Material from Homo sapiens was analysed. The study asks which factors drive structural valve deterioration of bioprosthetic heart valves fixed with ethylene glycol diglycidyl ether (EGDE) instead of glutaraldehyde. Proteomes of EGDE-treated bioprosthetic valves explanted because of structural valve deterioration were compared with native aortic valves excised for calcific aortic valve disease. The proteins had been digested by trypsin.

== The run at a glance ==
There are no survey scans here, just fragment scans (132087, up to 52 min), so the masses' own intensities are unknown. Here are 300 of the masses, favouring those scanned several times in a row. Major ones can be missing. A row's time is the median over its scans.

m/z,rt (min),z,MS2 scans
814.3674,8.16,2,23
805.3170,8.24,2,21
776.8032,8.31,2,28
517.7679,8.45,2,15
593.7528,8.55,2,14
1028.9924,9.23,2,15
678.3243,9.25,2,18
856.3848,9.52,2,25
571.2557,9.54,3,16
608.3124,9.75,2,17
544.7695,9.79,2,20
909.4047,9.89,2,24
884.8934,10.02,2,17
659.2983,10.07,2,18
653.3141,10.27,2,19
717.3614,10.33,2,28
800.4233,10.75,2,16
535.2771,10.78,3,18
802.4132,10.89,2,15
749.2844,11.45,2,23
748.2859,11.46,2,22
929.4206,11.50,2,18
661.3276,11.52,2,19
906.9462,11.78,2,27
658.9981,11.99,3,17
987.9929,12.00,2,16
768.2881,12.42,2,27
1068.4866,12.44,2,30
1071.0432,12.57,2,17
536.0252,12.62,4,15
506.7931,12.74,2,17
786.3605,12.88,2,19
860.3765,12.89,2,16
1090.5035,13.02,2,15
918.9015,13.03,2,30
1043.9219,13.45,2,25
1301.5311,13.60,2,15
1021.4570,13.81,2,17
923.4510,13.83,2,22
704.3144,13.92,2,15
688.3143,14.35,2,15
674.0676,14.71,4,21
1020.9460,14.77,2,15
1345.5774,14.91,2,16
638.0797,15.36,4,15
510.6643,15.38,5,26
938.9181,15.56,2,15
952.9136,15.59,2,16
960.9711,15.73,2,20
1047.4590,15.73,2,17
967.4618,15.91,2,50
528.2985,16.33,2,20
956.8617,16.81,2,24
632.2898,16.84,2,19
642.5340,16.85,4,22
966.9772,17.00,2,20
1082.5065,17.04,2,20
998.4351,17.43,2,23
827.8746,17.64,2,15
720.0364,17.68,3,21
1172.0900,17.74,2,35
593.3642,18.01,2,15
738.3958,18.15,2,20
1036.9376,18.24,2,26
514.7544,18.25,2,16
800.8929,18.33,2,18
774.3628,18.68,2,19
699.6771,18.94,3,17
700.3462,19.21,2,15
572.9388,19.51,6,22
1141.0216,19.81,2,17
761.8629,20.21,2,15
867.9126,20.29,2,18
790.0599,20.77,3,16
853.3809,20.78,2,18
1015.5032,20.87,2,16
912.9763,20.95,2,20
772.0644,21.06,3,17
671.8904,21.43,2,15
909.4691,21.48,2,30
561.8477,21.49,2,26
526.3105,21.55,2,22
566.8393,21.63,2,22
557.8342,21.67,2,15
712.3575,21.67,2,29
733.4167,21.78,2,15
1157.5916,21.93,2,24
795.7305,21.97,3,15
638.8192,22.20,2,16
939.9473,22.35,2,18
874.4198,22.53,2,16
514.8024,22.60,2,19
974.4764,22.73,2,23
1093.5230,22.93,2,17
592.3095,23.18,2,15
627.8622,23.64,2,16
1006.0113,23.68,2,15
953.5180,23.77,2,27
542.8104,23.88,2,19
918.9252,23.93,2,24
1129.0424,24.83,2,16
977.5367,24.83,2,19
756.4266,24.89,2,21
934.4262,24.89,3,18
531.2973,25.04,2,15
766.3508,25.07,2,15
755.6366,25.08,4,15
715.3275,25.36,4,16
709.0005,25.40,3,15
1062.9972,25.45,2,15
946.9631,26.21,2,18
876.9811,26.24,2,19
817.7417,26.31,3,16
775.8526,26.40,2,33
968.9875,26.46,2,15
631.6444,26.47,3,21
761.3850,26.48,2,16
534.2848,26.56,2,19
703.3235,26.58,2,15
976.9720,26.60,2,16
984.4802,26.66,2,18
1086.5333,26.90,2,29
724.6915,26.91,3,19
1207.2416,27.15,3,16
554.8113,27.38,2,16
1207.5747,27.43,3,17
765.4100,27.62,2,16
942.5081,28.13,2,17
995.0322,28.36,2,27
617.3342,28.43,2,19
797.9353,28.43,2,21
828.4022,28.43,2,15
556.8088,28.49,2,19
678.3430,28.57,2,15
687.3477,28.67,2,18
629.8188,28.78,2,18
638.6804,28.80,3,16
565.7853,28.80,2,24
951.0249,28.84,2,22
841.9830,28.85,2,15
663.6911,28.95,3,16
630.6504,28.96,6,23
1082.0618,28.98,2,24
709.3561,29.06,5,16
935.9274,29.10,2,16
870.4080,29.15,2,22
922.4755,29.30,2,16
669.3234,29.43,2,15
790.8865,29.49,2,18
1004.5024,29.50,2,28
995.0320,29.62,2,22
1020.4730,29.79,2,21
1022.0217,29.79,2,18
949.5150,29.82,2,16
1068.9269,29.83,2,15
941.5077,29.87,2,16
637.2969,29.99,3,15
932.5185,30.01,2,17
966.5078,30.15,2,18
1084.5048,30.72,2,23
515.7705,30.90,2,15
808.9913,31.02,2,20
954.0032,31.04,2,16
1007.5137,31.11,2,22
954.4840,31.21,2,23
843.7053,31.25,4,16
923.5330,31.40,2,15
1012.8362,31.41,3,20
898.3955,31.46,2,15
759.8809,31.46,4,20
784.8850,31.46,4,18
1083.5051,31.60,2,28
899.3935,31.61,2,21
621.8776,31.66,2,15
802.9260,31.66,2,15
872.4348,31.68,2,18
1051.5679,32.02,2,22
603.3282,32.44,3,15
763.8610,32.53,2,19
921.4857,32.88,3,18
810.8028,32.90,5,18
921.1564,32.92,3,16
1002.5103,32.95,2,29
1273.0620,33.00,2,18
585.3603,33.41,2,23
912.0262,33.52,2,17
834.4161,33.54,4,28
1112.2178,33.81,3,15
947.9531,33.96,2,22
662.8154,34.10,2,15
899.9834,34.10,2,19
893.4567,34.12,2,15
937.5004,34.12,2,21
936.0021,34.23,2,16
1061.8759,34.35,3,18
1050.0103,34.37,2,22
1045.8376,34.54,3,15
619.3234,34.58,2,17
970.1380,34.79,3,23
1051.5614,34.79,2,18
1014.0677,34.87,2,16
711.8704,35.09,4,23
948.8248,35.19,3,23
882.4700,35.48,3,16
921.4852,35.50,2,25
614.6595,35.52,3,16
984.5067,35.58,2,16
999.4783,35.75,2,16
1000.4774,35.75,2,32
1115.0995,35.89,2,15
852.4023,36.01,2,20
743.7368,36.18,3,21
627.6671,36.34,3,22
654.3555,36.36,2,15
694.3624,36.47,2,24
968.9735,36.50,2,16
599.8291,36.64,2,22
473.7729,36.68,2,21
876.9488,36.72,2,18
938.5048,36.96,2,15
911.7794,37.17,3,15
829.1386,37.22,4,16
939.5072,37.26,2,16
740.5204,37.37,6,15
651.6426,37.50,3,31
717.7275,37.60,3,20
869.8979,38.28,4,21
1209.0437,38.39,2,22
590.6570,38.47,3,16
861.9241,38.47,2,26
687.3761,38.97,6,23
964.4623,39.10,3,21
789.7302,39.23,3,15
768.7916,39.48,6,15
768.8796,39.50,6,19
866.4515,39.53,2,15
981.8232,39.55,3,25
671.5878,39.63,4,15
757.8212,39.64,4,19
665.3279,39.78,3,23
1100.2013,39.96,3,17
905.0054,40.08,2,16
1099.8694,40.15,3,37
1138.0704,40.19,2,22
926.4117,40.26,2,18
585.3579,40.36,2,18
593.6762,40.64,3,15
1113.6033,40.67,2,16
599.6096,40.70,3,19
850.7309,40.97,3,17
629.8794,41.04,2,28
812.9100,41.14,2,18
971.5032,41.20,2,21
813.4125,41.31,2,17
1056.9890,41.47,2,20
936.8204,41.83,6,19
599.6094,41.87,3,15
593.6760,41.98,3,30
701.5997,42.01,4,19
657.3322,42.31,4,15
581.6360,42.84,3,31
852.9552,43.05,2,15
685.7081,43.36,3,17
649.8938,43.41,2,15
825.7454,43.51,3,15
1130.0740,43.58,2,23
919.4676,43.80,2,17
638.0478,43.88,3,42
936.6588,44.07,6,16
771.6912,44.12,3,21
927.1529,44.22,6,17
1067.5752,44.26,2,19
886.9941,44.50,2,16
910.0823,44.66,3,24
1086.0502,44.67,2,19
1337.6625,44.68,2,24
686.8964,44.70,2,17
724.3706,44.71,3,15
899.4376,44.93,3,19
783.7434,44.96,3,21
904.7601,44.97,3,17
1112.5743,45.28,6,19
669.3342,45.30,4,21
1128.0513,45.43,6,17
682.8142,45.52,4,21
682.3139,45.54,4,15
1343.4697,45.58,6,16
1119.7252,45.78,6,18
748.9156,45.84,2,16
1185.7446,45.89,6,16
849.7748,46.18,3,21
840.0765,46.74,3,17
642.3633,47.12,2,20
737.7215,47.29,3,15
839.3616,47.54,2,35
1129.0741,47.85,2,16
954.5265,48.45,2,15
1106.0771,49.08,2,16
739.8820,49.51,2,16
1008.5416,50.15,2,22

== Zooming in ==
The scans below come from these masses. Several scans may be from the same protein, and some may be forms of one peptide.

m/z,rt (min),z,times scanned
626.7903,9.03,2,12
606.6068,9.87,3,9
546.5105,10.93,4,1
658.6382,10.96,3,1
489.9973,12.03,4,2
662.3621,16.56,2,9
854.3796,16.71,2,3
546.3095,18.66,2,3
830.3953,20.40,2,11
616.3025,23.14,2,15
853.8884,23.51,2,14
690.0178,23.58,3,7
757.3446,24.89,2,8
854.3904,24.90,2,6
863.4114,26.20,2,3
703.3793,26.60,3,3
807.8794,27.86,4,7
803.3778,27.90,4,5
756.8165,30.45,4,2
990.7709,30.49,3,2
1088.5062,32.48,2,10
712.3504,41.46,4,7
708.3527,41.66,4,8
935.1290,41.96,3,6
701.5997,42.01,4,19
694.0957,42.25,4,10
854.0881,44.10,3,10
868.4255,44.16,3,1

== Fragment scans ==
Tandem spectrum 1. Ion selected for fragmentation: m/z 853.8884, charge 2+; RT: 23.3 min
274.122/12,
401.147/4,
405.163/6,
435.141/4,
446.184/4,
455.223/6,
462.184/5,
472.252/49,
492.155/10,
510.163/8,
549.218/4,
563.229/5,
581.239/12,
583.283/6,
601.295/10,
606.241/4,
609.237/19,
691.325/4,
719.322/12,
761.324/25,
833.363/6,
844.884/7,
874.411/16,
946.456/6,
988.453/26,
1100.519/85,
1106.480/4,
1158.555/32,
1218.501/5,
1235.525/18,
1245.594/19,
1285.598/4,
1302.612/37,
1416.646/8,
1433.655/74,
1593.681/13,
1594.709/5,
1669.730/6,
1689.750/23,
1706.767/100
Labelled peaks: y4 at 472.25; y5 +E at 601.30; y6 +C(+57.02) at 761.32; y7 +L at 874.41; y8 +N at 988.45; y10 +GL at 1158.56; y11 +S at 1245.59; y12 +G at 1302.61; y13 +M at 1433.66; y14 +C(+57.02) at 1593.68; b2 +LC(+57.02) at 274.12; b3 +M at 405.16; b4 +G at 462.18; b5 +S at 549.22; b6 +G at 606.24; b7 +L at 719.32; b8 +N at 833.36; b9 +L at 946.46; b10 +C(+57.02) at 1106.48; b11 +E at 1235.53; y4-NH3 at 455.22; y5-H2O at 583.28; b11-NH3 at 1218.50; a7 at 691.33; p-H2O++ at 844.88; p at 1706.77
Assignment: LC(+57.02)MGSGLNLC(+57.02)EPNNK - firm
Probable second peptide in the scan: EYC(+57.02)GVPGDGDEELLR [z=2] - b4 at 510.16; b5 at 609.24; y10 at 1100.52; y13 at 1416.65

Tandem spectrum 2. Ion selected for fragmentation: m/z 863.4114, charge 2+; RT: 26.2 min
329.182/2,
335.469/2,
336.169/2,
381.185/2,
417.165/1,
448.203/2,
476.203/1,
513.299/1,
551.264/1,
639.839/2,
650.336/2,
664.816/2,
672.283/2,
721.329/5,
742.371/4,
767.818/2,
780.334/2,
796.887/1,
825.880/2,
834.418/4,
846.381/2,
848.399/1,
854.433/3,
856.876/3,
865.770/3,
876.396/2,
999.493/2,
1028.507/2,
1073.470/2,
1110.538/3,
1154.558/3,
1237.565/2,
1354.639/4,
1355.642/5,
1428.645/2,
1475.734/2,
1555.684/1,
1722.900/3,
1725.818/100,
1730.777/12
Labelled peaks: y6 at 721.33; y7 +L at 834.42; y11 at 1354.64; p at 1725.82; y11 iso1 at 1355.64
Assignment: NEKDYELLC(+57.02)LDGTR - tentative

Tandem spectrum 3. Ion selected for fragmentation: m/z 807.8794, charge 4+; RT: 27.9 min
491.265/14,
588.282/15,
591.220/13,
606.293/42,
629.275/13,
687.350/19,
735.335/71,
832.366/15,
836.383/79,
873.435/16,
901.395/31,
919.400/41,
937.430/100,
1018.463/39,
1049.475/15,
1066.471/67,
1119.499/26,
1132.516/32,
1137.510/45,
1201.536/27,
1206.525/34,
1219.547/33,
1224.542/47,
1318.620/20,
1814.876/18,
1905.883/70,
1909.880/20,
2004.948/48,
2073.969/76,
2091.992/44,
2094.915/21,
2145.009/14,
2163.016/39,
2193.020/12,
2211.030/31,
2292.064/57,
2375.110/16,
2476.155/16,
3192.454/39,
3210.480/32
Labelled peaks: y4 at 491.27; y5 +D at 606.29; y6 +E at 735.34; y7 +T at 836.38; y8 +T at 937.43; y9 +E at 1066.47; y10 +A at 1137.51; y11 +S at 1224.54; y20 at 2211.03; b6 at 832.37; b7 +S at 919.40; b8 +V at 1018.46; b9 +N at 1132.52; b10 +S at 1219.55; b11 +V at 1318.62; b15++ at 873.44; b16 +C(+57.02) at 1905.88; b17 +V at 2004.95; b18 +S at 2091.99; b19 +A at 2163.02; b20 +E at 2292.06; y5-H2O at 588.28; y10-H2O at 1119.50; y11-H2O at 1206.53; y20-H2O at 2193.02; b7-H2O at 901.40; b10-H2O at 1201.54; b18-H2O at 2073.97; b19-H2O at 2145.01; b21-H2O at 2375.11; b22-H2O at 2476.16
Assignment: LKC(+57.02)DEWSVNSVGKIEC(+57.02)VSAETTEDC(+57.02)IAK - firm

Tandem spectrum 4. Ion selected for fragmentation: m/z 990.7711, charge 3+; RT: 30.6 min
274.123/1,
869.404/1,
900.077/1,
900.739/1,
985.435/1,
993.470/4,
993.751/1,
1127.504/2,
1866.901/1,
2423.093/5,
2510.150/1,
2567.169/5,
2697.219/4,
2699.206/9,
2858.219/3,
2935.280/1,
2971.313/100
Labelled peaks: no assignments
Assignment: not identified

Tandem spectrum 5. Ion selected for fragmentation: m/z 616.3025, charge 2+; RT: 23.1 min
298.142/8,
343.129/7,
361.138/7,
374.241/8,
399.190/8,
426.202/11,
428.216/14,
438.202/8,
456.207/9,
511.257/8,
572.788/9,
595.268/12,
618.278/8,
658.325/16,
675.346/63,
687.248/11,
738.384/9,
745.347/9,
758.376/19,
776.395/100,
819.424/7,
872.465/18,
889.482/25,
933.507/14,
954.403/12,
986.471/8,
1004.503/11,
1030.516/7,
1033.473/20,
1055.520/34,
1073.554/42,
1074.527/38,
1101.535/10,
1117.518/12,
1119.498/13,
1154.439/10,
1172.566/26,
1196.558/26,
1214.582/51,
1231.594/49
Labelled peaks: y3 +NLK at 374.24; y5 +WD at 675.35; y6 +T at 776.40; y7 +L at 889.48; y8 +D at 1004.50; y10++ +AS(-18.01) at 572.79; b4 at 343.13; b5 +L at 456.21; y5-NH3 at 658.33; y6-H2O at 758.38; y7-NH3 at 872.47; y9-H2O at 1055.52; b5-H2O at 438.20; b9-H2O at 954.40; a5 at 428.22; p at 1231.59; int. S(-18.01)DL at 298.14; int. S(-18.01)DLT at 399.19
Assignment: SAS(-18.01)DLTWDNLK - fair / S(-18.01)ASDLTWDNLK - speculative / SASD(-18.01)LTWDNLK - speculative

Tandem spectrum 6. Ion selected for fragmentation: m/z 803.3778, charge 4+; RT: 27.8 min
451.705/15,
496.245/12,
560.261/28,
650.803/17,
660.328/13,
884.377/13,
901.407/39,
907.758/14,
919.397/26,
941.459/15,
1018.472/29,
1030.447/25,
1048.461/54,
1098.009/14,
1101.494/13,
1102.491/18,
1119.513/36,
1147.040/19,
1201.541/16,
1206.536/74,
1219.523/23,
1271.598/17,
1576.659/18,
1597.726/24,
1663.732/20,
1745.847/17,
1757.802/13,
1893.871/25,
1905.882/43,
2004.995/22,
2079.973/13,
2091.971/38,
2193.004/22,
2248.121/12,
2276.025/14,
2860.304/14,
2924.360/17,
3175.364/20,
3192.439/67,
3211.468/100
Labelled peaks: y9 at 1048.46; y10 +A at 1119.51; y10++ at 560.26; y11 +S at 1206.54; y20 at 2193.00; b7 at 919.40; b8 +V at 1018.47; b10 +NS at 1219.52; b15 at 1745.85; b16 +C(+57.02) at 1905.88; b18 +VS at 2091.97; y8-H2O at 901.41; y8-NH3++ at 451.71; y9-H2O at 1030.45; y10-H2O at 1101.49; y10-NH3 at 1102.49; y14-H2O at 1576.66; b10-H2O at 1201.54; b11-H2O++ at 650.80
Assignment: LKC(+57.02)DEWSVNSVGKIEC(+57.02)VSAET(-18.01)TEDC(+57.02)IAK - speculative / LKC(+57.02)DEWSVNSVGKIEC(+57.02)VSAETT(-18.01)EDC(+57.02)IAK - speculative / LKC(+57.02)DEWSVNSVGKIEC(+57.02)VSAETTED(-18.01)C(+57.02)IAK - speculative / LKC(+57.02)DEWSVNSVGKIEC(+57.02)VSAETTE(-18.01)DC(+57.02)IAK - speculative

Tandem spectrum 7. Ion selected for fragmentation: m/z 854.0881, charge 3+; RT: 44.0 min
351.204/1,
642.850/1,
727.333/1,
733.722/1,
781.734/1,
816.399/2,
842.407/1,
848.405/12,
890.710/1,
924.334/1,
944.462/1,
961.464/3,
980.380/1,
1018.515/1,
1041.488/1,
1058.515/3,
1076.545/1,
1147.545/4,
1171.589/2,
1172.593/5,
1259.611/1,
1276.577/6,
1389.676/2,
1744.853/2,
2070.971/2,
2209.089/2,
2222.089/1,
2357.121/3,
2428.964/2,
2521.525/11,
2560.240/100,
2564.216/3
Labelled peaks: y3 +FGK at 351.20; y7 at 816.40; y8 +Q at 944.46; y9 +N at 1058.52; y10 +L at 1171.59; y11++ +L at 642.85; b9 at 961.46; b10 +W at 1147.55; b11 +E at 1276.58; b12 +L at 1389.68; b15 +LNQ at 1744.85; b20 at 2357.12; y9-NH3 at 1041.49; p-NH3+++ at 848.41; p at 2560.24
Assignment: SM(+15.99)GGKED(+14.02)LIWELLNQAQEHFGK - speculative / SM(+15.99)GGKE(+14.02)DLIWELLNQAQEHFGK - speculative / SM(+15.99)GGK(+14.02)EDLIWELLNQAQEHFGK - speculative

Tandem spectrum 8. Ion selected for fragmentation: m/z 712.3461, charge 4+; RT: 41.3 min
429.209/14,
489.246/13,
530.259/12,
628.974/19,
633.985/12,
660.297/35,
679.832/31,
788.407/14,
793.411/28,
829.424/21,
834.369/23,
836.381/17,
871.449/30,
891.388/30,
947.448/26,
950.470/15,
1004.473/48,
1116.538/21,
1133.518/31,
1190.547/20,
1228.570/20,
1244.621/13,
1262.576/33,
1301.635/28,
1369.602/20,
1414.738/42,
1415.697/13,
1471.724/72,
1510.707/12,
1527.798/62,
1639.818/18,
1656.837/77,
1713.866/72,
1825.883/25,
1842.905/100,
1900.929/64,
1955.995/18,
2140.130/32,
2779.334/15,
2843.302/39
Labelled peaks: no assignments
Assignment: none found

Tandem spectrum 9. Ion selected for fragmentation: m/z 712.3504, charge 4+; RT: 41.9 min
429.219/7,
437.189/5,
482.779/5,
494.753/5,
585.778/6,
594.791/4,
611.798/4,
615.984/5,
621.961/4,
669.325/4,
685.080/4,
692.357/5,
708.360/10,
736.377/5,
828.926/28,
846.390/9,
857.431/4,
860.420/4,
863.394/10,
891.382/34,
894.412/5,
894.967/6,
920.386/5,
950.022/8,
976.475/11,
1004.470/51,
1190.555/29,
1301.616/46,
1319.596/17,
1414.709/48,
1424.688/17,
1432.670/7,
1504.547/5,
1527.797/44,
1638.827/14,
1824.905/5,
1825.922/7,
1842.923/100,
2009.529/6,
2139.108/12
Labelled peaks: y7 at 860.42; y8++ +Q at 494.75; y11 +NQA at 1301.62; y12 +L at 1414.71; y13 +L at 1527.80; y14++ +E at 828.93; y15 +W at 1842.92; b8 at 891.38; b9 +I at 1004.47; b10 +W at 1190.56; b11 +E at 1319.60; b12 +L at 1432.67; y10-NH3++ at 585.78; y14-H2O at 1638.83; y15-H2O at 1824.91; y15-NH3 at 1825.92; b8-H2O++ at 437.19; a8 at 863.39; a9 at 976.48
Assignment: SM(+15.99)GGK(+57.02)EDLIWELLNQAQEHFGKDK - speculative / (+57.02)-SM(+15.99)GGKEDLIWELLNQAQEHFGKDK - speculative / SM(+15.99)GGKE(+57.02)DLIWELLNQAQEHFGKDK - speculative / SM(+15.99)GGKED(+57.02)LIWELLNQAQEHFGKDK - speculative

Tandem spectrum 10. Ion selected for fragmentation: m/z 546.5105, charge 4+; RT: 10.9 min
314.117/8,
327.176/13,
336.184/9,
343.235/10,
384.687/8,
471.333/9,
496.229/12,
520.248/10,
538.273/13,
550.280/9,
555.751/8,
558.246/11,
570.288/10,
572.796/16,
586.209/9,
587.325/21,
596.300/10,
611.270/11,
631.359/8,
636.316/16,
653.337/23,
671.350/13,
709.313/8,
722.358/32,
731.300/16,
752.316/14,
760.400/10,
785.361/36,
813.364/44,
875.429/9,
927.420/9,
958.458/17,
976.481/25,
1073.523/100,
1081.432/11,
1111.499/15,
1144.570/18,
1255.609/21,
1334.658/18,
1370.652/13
Labelled peaks: y3 +PVK at 343.24; y4 +K at 471.33; y5 +C(+57.02) at 631.36; y6 +E at 760.40; y7 +D at 875.43; y8 +T at 976.48; y9 +P at 1073.52; y10 +A at 1144.57; y10++ at 572.80; y12 +PE at 1370.65; b6 at 653.34; b6++ at 327.18; b7 +C(+57.02) at 813.36; b10++ +PEA at 555.75; y8-H2O at 958.46; y11-H2O at 1255.61; b6-NH3 at 636.32; int. PEAPTD at 611.27; int. PTDEC(+57.02)K at 731.30
Assignment: NLREGT(-18.01)C(+57.02)PEAPTDEC(+57.02)KPVK - tentative / NLRE(-18.01)GTC(+57.02)PEAPTDEC(+57.02)KPVK - speculative

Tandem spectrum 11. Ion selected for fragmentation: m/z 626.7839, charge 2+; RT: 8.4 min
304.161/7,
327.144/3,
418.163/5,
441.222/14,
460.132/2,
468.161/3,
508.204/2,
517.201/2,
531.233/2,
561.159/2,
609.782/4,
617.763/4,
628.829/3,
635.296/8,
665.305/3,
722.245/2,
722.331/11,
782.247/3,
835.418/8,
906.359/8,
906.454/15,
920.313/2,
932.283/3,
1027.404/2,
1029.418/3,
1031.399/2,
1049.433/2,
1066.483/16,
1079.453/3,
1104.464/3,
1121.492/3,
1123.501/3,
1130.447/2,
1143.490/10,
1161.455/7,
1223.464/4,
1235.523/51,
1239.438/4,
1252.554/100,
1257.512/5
Labelled peaks: y2 +ER at 304.16; y3 +H at 441.22; y4 +H(+57.02) at 635.30; y5 +S at 722.33; y6 +L at 835.42; y7 +A at 906.45; y8 +C(+57.02) at 1066.48; b4 at 531.23; p at 1252.55
Assignment: WC(+57.02)ALSH(+57.02)HER - fair

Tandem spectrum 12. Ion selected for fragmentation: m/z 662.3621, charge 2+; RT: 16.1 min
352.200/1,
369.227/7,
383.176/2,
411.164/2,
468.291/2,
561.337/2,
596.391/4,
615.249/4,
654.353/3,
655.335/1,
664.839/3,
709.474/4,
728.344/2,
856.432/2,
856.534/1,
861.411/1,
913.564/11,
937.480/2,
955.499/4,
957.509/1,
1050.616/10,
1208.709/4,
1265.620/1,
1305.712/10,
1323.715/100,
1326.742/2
Labelled peaks: y3 +PPR at 369.23; y4 +V at 468.29; y5 +K at 596.39; y6 +L at 709.47; y7 +F at 856.53; y8 +G at 913.56; y9 +H at 1050.62; y10++ +A at 561.34; y11 +S at 1208.71; b4 at 411.16; b6 +GF at 615.25; b7 +L at 728.34; b8 +K at 856.43; b9 +V at 955.50; y3-NH3 at 352.20; b9-H2O at 937.48; p at 1323.72
Assignment: DSAHGFLKVPPR - firm

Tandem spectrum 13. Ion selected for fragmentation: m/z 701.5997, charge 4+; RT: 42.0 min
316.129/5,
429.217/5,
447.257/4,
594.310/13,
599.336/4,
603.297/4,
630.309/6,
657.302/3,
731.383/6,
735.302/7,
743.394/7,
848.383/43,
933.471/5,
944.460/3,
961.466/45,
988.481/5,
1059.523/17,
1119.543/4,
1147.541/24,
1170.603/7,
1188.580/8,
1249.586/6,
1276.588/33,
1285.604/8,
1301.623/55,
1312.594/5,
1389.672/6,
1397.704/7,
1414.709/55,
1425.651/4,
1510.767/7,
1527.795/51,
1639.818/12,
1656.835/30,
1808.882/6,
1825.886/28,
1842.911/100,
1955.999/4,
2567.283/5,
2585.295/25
Labelled peaks: y4 at 447.26; y6 +HF at 731.38; y8 +QE at 988.48; y9 +A at 1059.52; y11 +NQ at 1301.62; y12 +L at 1414.71; y13 +L at 1527.80; y14 +E at 1656.84; y15 +W at 1842.91; y16 +I at 1956.00; b7 at 735.30; b8 +L at 848.38; b9 +I at 961.47; b10 +W at 1147.54; b11 +E at 1276.59; b12 +L at 1389.67; y13-NH3 at 1510.77; y14-NH3 at 1639.82; y15-NH3 at 1825.89; a9 at 933.47; int. WE at 316.13
Assignment: SM(+15.99)GGKED(+14.02)LIWELLNQAQEHFGKDK - speculative / SM(+15.99)GGKE(+14.02)DLIWELLNQAQEHFGKDK - speculative / SM(+15.99)GGK(+14.02)EDLIWELLNQAQEHFGKDK - speculative

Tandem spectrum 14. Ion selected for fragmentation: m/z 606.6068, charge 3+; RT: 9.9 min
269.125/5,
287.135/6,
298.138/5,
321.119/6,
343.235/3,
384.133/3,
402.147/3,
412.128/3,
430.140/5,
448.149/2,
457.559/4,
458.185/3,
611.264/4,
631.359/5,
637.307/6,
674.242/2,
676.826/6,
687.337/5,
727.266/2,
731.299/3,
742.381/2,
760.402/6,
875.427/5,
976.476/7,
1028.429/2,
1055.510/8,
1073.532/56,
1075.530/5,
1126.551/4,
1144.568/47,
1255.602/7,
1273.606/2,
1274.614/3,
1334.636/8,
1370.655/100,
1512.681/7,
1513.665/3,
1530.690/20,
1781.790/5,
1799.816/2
Labelled peaks: y3 +PVK at 343.24; y5 +C(+57.02)K at 631.36; y6 +E at 760.40; y7 +D at 875.43; y8 +T at 976.48; y9 +P at 1073.53; y10 +A at 1144.57; y11 +E at 1273.61; y11++ at 637.31; y12 +P at 1370.66; y13 +C(+57.02) at 1530.69; b4 at 448.15; b6 +PE at 674.24; y9-H2O at 1055.51; y10-H2O at 1126.55; y11-H2O at 1255.60; y12-H2O++ at 676.83; y13-H2O at 1512.68; y13-NH3 at 1513.67; b4-H2O at 430.14; b7-H2O at 727.27; int. PEA at 298.14; int. PEAPTD at 611.26; int. PTDEC(+57.02)K at 731.30; y11 iso1 at 1274.61
Assignment: EGTC(+57.02)PEAPTDEC(+57.02)KPVK - firm

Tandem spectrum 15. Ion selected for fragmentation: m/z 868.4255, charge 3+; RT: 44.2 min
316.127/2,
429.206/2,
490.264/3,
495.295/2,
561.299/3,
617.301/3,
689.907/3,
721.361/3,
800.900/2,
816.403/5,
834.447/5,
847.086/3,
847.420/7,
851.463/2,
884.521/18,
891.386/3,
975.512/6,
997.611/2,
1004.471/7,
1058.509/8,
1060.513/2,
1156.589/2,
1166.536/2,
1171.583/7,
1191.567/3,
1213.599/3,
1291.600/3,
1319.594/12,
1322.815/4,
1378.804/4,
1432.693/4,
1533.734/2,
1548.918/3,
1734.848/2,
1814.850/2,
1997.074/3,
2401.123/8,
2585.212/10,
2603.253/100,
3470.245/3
Labelled peaks: y5 at 617.30; y7 +AQ at 816.40; y9 +NQ at 1058.51; y10 +L at 1171.58; y20++ at 1156.59; b8 at 891.39; b9 +I at 1004.47; b11 +WE at 1319.59; b12 +L at 1432.69; b20-H2O++ at 1191.57; a11 at 1291.60; p-CH4SO+++ at 847.09; p at 2603.25; p-CH4SO+++ iso1 at 847.42
Assignment: (+57.02)-SM(+15.99)GGKEDLIWELLNQAQEHFGK - speculative / SM(+15.99)GGK(+57.02)EDLIWELLNQAQEHFGK - speculative

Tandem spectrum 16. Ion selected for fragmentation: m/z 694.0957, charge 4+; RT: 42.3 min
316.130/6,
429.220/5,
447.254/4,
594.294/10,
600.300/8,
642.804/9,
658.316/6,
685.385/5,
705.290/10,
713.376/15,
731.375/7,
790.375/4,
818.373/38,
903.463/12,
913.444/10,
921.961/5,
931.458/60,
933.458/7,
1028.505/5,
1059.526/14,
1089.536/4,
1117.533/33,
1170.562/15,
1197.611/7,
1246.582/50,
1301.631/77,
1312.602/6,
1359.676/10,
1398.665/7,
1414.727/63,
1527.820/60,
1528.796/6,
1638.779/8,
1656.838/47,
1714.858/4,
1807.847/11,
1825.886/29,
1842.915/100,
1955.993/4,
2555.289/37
Labelled peaks: y4 at 447.25; y6 +HF at 731.38; y9 +AQE at 1059.53; y10++ +Q at 594.29; y11 +N at 1301.63; y12 +L at 1414.73; y14 +EL at 1656.84; y15 +W at 1842.92; y15++ at 921.96; y16 +I at 1955.99; y22 at 2555.29; b7 at 705.29; b8 +L at 818.37; b9 +I at 931.46; b10 +W at 1117.53; b11 +E at 1246.58; b12 +L at 1359.68; b15 +LNQ at 1714.86; y6-H2O at 713.38; y10-NH3 at 1170.56; y11-NH3++ at 642.80; y15-NH3 at 1825.89; b9-H2O at 913.44; a8 at 790.38; a9 at 903.46; a10 at 1089.54; int. WE at 316.13
Assignment: SMGGKEDLIWELLNQAQEHFGKDK - firm

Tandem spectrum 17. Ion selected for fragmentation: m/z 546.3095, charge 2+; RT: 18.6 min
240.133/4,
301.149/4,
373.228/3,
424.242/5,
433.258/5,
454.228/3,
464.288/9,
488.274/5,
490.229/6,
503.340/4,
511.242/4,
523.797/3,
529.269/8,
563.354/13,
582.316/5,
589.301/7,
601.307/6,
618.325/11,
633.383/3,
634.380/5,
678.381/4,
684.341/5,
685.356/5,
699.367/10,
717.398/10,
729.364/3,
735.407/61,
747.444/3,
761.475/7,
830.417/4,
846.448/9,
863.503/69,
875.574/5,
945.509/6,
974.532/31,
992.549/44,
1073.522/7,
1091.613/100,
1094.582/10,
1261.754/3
Labelled peaks: y4 at 464.29; y5 +V at 563.35; y6 +D at 678.38; y7 +G at 735.41; y8 +K at 863.50; y9 +E at 992.55; b5 at 529.27; b7 +VA at 699.37; b8 +F at 846.45; b9 +V at 945.51; y7-H2O at 717.40; y9-H2O at 974.53; b5-H2O at 511.24; p at 1091.61
Assignment: VEKGDVAFVK - firm

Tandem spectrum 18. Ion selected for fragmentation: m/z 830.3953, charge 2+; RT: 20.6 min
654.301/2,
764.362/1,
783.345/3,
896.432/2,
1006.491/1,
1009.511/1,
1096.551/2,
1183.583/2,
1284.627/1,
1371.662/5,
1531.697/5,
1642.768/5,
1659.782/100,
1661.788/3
Labelled peaks: y5 at 654.30; y6 +E at 783.35; y7 +L at 896.43; y8 +L at 1009.51; y9 +S at 1096.55; y10 +S at 1183.58; y11 +T at 1284.63; y12 +S at 1371.66; y13 +C(+57.02) at 1531.70; b7 at 764.36; b9 +LE at 1006.49; p at 1659.78
Assignment: KC(+57.02)STSSLLEAC(+57.02)TFR - firm

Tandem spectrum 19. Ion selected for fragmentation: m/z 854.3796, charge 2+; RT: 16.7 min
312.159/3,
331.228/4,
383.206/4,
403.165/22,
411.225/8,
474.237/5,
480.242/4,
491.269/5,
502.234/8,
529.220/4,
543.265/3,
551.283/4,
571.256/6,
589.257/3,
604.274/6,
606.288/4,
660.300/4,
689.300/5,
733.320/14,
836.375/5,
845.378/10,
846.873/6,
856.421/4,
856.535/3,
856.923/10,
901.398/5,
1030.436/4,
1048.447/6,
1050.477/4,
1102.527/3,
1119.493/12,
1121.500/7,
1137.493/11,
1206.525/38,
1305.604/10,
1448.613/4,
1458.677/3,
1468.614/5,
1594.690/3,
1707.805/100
Against scan 3, the neutral mass is about 1520.74 Da lighter. Shared peaks include that scan's y4, y5 and y7.
Labelled peaks: y3 +IAK at 331.23; y4 +C(+57.02) at 491.27; y5 +D at 606.29; y7 +TE at 836.38; y9 +ET(-18.01) at 1048.45; y10 +A at 1119.49; y11 +S at 1206.53; y12 +V at 1305.60; y13++ +C(+57.02) at 733.32; y14 +E at 1594.69; b3 +IEC(+57.02) at 403.17; b4 +V at 502.23; b5 +S at 589.26; b6 +A at 660.30; y4-NH3 at 474.24; y8-H2O at 901.40; y9-H2O at 1030.44; y13-NH3 at 1448.61; b5-H2O at 571.26; p-H2O++ at 845.38
Assignment: IEC(+57.02)VSAET(-18.01)TEDC(+57.02)IAK - fair / IEC(+57.02)VSAE(-18.01)TTEDC(+57.02)IAK - speculative

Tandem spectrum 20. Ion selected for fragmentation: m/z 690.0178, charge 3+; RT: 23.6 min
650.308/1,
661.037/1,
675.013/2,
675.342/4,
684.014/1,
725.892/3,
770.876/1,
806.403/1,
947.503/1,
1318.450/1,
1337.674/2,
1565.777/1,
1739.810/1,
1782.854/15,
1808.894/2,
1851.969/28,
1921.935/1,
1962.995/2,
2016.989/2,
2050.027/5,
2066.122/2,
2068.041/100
Labelled peaks: y7 at 806.40; y11 at 1337.67; y12++ +L at 725.89; y13 +D at 1565.78; b16 at 1921.94; p-H2O+++ at 684.01
Assignment: (+57.02)-SETKDLLFRDDTVC(+57.02)LAK - speculative / SETK(+57.02)DLLFRDDTVC(+57.02)LAK - speculative / SE(+57.02)TKDLLFRDDTVC(+57.02)LAK - speculative

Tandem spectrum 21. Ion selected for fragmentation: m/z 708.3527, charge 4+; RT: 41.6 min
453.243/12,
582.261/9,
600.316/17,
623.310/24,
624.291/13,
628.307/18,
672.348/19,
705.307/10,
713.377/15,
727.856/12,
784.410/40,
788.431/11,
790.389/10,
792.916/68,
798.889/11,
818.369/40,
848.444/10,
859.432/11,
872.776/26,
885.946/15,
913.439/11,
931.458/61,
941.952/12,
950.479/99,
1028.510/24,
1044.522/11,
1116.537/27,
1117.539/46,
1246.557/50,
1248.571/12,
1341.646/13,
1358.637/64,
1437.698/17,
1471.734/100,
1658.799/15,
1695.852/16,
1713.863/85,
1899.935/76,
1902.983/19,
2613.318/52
Labelled peaks: y9 at 1116.54; y11 +NQ at 1358.64; y12 +L at 1471.73; y13++ +L at 792.92; y14 +E at 1713.86; y15 +W at 1899.94; y15++ at 950.48; b8 at 818.37; b9 +I at 931.46; b10 +W at 1117.54; b11 +E at 1246.56; y6-H2O at 713.38; y12-NH3++ at 727.86; y13-NH3++ at 784.41; y14-H2O at 1695.85; y15-NH3++ at 941.95; b9-H2O at 913.44; b12-H2O at 1341.65
Assignment: SMGGKEDLIWELLNQAQE(+57.02)HFGKDK - speculative / SMGGKEDLIWELLNQAQEH(+57.02)FGKDK - speculative / SMGGKEDLIWELLNQAQEHFGK(+57.02)DK - speculative

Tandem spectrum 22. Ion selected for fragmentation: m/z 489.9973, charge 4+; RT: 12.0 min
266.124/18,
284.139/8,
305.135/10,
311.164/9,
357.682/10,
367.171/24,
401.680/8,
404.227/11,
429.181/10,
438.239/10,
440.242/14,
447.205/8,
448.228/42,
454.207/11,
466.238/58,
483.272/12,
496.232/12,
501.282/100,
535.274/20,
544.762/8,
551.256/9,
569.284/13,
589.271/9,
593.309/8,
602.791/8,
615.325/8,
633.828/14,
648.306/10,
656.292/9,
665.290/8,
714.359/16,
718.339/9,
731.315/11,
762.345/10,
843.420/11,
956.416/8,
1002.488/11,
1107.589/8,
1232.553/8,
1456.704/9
Labelled peaks: y3 +WAK at 404.23; y4 +P at 501.28; y10++ at 535.27; b2 +HQ at 266.12; b3 +T at 367.17; b4 +V at 466.24; b10 at 1002.49; b14 at 1456.70; y4-H2O at 483.27; b4-H2O at 448.23; int. PW at 284.14
Assignment: HQTVPQNT(-18.01)GGKNPDPWAK - speculative

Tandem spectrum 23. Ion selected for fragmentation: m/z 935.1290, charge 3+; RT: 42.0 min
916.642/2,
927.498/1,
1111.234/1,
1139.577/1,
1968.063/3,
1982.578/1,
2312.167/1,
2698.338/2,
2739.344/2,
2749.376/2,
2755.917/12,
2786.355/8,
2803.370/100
Labelled peaks: no assignments
Assignment: no peptide assigned

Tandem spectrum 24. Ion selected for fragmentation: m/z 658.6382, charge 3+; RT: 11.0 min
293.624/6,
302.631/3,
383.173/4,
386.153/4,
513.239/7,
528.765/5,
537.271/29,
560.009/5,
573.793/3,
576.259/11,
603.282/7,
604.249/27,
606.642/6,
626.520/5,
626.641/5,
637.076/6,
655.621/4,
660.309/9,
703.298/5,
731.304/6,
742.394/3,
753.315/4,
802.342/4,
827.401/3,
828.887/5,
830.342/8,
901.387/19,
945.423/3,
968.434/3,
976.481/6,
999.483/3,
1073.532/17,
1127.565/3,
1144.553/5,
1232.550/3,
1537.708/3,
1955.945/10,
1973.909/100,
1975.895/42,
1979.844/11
Relative to scan 14, the neutral mass is about 156.09 Da heavier. Recurring here: scan 14's y8, y9 and y10. Shifted by that mass: scan 14's b4 to 604.25 (b5 here), b6 to 830.34 (b7 here).
Labelled peaks: y8 at 976.48; y9 +P at 1073.53; y9++ at 537.27; y10 +A at 1144.55; b5 at 604.25; b5++ at 302.63; b7 +PE at 830.34; b8 +A at 901.39; y6-H2O at 742.39; y9-NH3++ at 528.77; b5-H2O++ at 293.62; a5 at 576.26; p at 1973.91; int. PTDEC(+57.02)K at 731.30
Assignment: REGTC(+57.02)PEAPTDEC(+57.02)KPVK - good

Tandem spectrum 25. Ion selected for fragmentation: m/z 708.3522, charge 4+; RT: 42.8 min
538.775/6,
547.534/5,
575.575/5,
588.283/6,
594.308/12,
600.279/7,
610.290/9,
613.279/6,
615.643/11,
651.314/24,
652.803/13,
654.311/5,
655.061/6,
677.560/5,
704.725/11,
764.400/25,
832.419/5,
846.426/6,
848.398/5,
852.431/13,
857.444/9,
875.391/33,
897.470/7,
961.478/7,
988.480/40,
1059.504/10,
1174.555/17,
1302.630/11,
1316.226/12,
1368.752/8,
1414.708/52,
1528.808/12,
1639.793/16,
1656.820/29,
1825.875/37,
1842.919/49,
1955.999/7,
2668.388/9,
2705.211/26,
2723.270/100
Labelled peaks: y11++ at 651.31; y12 +L at 1414.71; y13++ +L at 764.40; y14 +E at 1656.82; y16 +IW at 1956.00; y22+++ at 852.43; b8 at 875.39; b9 +I at 988.48; b10 +W at 1174.56; b16 at 1842.92; y14-NH3 at 1639.79; b16-NH3 at 1825.88
Assignment: (+57.02)-SMGGKEDLIWELLNQAQEHFGKDK - speculative / SMGGK(+57.02)EDLIWELLNQAQEHFGKDK - speculative

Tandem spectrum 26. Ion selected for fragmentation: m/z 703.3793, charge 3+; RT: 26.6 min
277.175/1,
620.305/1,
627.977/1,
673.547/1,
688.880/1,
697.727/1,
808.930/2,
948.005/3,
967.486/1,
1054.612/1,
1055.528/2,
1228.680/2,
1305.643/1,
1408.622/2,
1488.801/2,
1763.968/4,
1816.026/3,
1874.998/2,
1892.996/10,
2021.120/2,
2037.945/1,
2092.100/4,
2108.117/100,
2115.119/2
Labelled peaks: y9 at 1054.61; y11 +SS at 1228.68; y13 +LF at 1488.80; y14++ +Q at 808.93; y15 +F at 1763.97; y16 +E at 1893.00; y17 +K at 2021.12; b5 at 620.31; b8 +LFS at 967.49; y16-H2O at 1875.00; p at 2108.12
Assignment: SKEFQLFSSPHGKDLLFK - good

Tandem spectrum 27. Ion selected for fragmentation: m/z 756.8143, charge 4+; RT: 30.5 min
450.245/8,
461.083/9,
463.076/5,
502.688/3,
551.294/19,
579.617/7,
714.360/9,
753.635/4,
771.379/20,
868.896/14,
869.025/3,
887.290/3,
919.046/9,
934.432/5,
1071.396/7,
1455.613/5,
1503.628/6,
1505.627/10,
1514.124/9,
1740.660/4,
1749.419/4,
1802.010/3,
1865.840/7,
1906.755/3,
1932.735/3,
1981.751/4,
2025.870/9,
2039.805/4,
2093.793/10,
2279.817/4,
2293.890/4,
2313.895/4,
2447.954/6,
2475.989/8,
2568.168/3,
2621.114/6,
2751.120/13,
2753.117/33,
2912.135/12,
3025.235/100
Labelled peaks: no assignments
Assignment: not identified

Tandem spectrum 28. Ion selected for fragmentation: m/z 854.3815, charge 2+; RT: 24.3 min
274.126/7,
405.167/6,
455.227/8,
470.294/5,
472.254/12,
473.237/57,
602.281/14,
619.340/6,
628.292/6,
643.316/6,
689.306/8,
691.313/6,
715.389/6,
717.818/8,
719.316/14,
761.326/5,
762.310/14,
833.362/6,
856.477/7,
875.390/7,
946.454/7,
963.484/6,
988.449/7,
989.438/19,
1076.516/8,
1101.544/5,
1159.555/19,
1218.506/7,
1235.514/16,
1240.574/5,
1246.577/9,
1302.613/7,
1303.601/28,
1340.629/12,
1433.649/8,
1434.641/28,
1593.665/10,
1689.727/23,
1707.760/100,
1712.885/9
Relative to scan 1, the neutral mass is about 0.99 Da heavier. The peaks in common include that scan's b2, b3, b7, b8, b9 and b11. Moved by the same mass: scan 1's y4 to 473.24, y5 to 602.28, y6 to 762.31, y7 to 875.39, y8 to 989.44.
Labelled peaks: y4 at 473.24; y5 +E at 602.28; y6 +C(+57.02) at 762.31; y7 +L at 875.39; y8 +N at 989.44; y10 +GL at 1159.56; y11 +S at 1246.58; y12 +G at 1303.60; y13 +M at 1434.64; y13++ at 717.82; b2 +LC(+57.02) at 274.13; b3 +M at 405.17; b7 at 719.32; b8 +N at 833.36; b9 +L at 946.45; b11 +C(+57.02)E at 1235.51; y4-H2O at 455.23; b11-NH3 at 1218.51; p at 1707.76
Assignment: LC(+57.02)MGSGLNLC(+57.02)EPNN(+0.98)K - tentative / LC(+57.02)MGSGLNLC(+57.02)EPN(+0.98)NK - speculative

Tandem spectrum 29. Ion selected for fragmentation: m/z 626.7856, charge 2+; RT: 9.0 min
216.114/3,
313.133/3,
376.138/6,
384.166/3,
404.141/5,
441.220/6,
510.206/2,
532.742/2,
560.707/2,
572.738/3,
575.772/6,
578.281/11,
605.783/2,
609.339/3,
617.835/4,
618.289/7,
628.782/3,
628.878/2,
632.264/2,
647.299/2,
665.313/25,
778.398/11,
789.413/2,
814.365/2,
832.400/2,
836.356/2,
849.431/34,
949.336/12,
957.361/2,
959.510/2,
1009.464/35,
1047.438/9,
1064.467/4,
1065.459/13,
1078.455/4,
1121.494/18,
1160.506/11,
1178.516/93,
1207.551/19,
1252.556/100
Labelled peaks: y3 +HER at 441.22; y4 +H at 578.28; y5 +S at 665.31; y6 +L at 778.40; y7 +A at 849.43; y8 +C(+57.02) at 1009.46; b2 +(+57.02)-WC(+57.02) at 404.14; b8 at 1078.46; y5-H2O at 647.30; y7-NH3 at 832.40; a1 at 216.11
Assignment: (+57.02)-WC(+57.02)ALSHHER - good

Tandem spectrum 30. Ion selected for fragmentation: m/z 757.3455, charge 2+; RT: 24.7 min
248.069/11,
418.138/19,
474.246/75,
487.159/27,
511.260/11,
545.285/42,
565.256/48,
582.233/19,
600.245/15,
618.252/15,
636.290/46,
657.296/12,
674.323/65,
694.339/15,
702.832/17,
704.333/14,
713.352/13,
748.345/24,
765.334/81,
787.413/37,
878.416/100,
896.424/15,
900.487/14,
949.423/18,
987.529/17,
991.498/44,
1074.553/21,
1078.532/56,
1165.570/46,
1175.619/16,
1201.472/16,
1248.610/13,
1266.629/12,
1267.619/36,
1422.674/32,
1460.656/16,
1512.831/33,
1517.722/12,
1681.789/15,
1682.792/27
Labelled peaks: y4 at 565.26; y5 +A at 636.29; y6 +E at 765.33; y7 +L at 878.42; y8 +L at 991.50; y9 +S at 1078.53; y10 +S at 1165.57; b2 +C(+57.02)S at 248.07; b9 at 949.42; y11-H2O at 1248.61; b4-H2O at 418.14; b6-H2O at 618.25; p-H2O++ at 748.35
Assignment: C(+57.02)STSSLLEAC(+57.02)T(-18.01)FR - good

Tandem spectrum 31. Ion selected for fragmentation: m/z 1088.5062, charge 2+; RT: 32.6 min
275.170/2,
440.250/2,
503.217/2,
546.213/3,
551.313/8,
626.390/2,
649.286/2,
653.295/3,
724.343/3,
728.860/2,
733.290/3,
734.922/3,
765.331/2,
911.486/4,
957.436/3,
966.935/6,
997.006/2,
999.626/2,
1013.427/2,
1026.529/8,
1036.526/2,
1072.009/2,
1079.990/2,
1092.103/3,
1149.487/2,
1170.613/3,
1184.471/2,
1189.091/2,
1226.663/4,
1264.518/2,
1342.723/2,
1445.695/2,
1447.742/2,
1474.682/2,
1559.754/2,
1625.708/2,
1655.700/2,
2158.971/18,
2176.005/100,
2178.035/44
Labelled peaks: y3 +AGK at 275.17; y5 +YI at 551.31; y9 at 911.49; y10 +D at 1026.53; y12 +SL at 1226.66; y15 +DAM(+15.99) at 1559.75; b11 at 1149.49; b12 +D at 1264.52; y19-NH3++ at 957.44
Assignment: IMNGEADAM(+15.99)SLDGGFVYIAGK via the M+1 peak - fair / IMN(+0.98)GEADAM(+15.99)SLDGGFVYIAGK - speculative

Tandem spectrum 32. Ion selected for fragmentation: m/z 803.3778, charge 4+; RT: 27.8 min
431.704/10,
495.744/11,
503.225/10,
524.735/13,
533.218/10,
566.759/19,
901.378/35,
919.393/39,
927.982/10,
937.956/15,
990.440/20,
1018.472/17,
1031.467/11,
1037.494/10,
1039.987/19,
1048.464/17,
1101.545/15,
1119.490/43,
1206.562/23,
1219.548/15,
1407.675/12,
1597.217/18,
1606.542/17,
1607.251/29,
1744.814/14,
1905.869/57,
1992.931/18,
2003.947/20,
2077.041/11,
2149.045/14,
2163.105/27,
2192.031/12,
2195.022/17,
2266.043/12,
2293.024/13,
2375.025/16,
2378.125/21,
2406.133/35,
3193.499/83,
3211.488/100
Labelled peaks: y9 at 1048.46; y9++ at 524.74; y10 +A at 1119.49; y19++ at 1039.99; y26+++ at 990.44; b7 at 919.39; b8 +V at 1018.47; b9++ +N at 566.76; b10 +S at 1219.55; b16 at 1905.87; y19-NH3++ at 1031.47; b7-H2O at 901.38; b18-H2O++ at 1037.49
Assignment: LKC(+57.02)DEWSVNSVGKIEC(+57.02)VSAET(-18.01)TEDC(+57.02)IAK - speculative / LKC(+57.02)DEWSVNSVGKIEC(+57.02)VSAETT(-18.01)EDC(+57.02)IAK - speculative / LKC(+57.02)DEWSVNSVGKIEC(+57.02)VSAETTED(-18.01)C(+57.02)IAK - speculative / LKC(+57.02)DEWSVNSVGKIEC(+57.02)VSAE(-18.01)TTEDC(+57.02)IAK - speculative

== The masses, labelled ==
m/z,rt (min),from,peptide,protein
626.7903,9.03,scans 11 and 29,(+57.02)-WC(+57.02)ALSHHER,TF
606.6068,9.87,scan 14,EGTC(+57.02)PEAPTDEC(+57.02)KPVK,TF
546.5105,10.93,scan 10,NLREGT(-18.01)C(+57.02)PEAPTDEC(+57.02)KPVK (site uncertain),TF
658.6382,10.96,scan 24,REGTC(+57.02)PEAPTDEC(+57.02)KPVK,TF
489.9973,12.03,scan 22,HQTVPQNT(-18.01)GGKNPDPWAK (only a guess),"TF, if the peptide is right"
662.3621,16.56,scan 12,DSAHGFLKVPPR,TF
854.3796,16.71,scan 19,IEC(+57.02)VSAET(-18.01)TEDC(+57.02)IAK (site uncertain),TF
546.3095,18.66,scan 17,VEKGDVAFVK,TF
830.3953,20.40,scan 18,KC(+57.02)STSSLLEAC(+57.02)TFR,TF
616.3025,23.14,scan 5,SAS(-18.01)DLTWDNLK (site uncertain),TF
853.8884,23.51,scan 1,LC(+57.02)MGSGLNLC(+57.02)EPNNK,TF
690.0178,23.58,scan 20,(+57.02)-SETKDLLFRDDTVC(+57.02)LAK (only a guess),"TF, if the peptide is right"
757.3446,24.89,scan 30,C(+57.02)STSSLLEAC(+57.02)T(-18.01)FR,TF
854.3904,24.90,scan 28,LC(+57.02)MGSGLNLC(+57.02)EPNN(+0.98)K (site uncertain),TF
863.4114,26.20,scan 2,NEKDYELLC(+57.02)LDGTR (uncertain),"TF, if the peptide is right"
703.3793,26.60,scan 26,SKEFQLFSSPHGKDLLFK,TF
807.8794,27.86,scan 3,LKC(+57.02)DEWSVNSVGKIEC(+57.02)VSAETTEDC(+57.02)IAK,TF
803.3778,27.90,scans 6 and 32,LKC(+57.02)DEWSVNSVGKIEC(+57.02)VSAET(-18.01)TEDC(+57.02)IAK (only a guess),"TF, if the peptide is right"
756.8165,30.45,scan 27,unknown,-
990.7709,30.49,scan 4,unknown,-
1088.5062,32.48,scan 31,IMNGEADAM(+15.99)SLDGGFVYIAGK via the M+1 peak (uncertain),"TF, if the peptide is right"
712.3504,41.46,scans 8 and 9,SM(+15.99)GGK(+57.02)EDLIWELLNQAQEHFGKDK (only a guess),"TF, if the peptide is right"
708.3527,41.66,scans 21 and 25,(+57.02)-SMGGKEDLIWELLNQAQEHFGKDK (only a guess),"TF, if the peptide is right"
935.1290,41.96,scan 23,unknown,-
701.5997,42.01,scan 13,SM(+15.99)GGKED(+14.02)LIWELLNQAQEHFGKDK (only a guess),"TF, if the peptide is right"
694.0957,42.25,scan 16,SMGGKEDLIWELLNQAQEHFGKDK,TF
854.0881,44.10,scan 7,SM(+15.99)GGKED(+14.02)LIWELLNQAQEHFGK (only a guess),"TF, if the peptide is right"
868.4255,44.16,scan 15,(+57.02)-SM(+15.99)GGKEDLIWELLNQAQEHFGK (only a guess),"TF, if the peptide is right"

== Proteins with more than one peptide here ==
- Scans 1, 3, 5, 10, 12, 14, 16, 17, 18, 19, 24, 26, 28, 29 and 30: 14 peptides of Serotransferrin (TF, P02787). These scans cover residues 274-327, 344-399, 454-464, 516-530, 544-553 and 683-696 of its 698 residues. Scans 2, 6, 7, 9, 11, 13, 15, 20, 21, 22, 25, 31 and 32 may belong here too.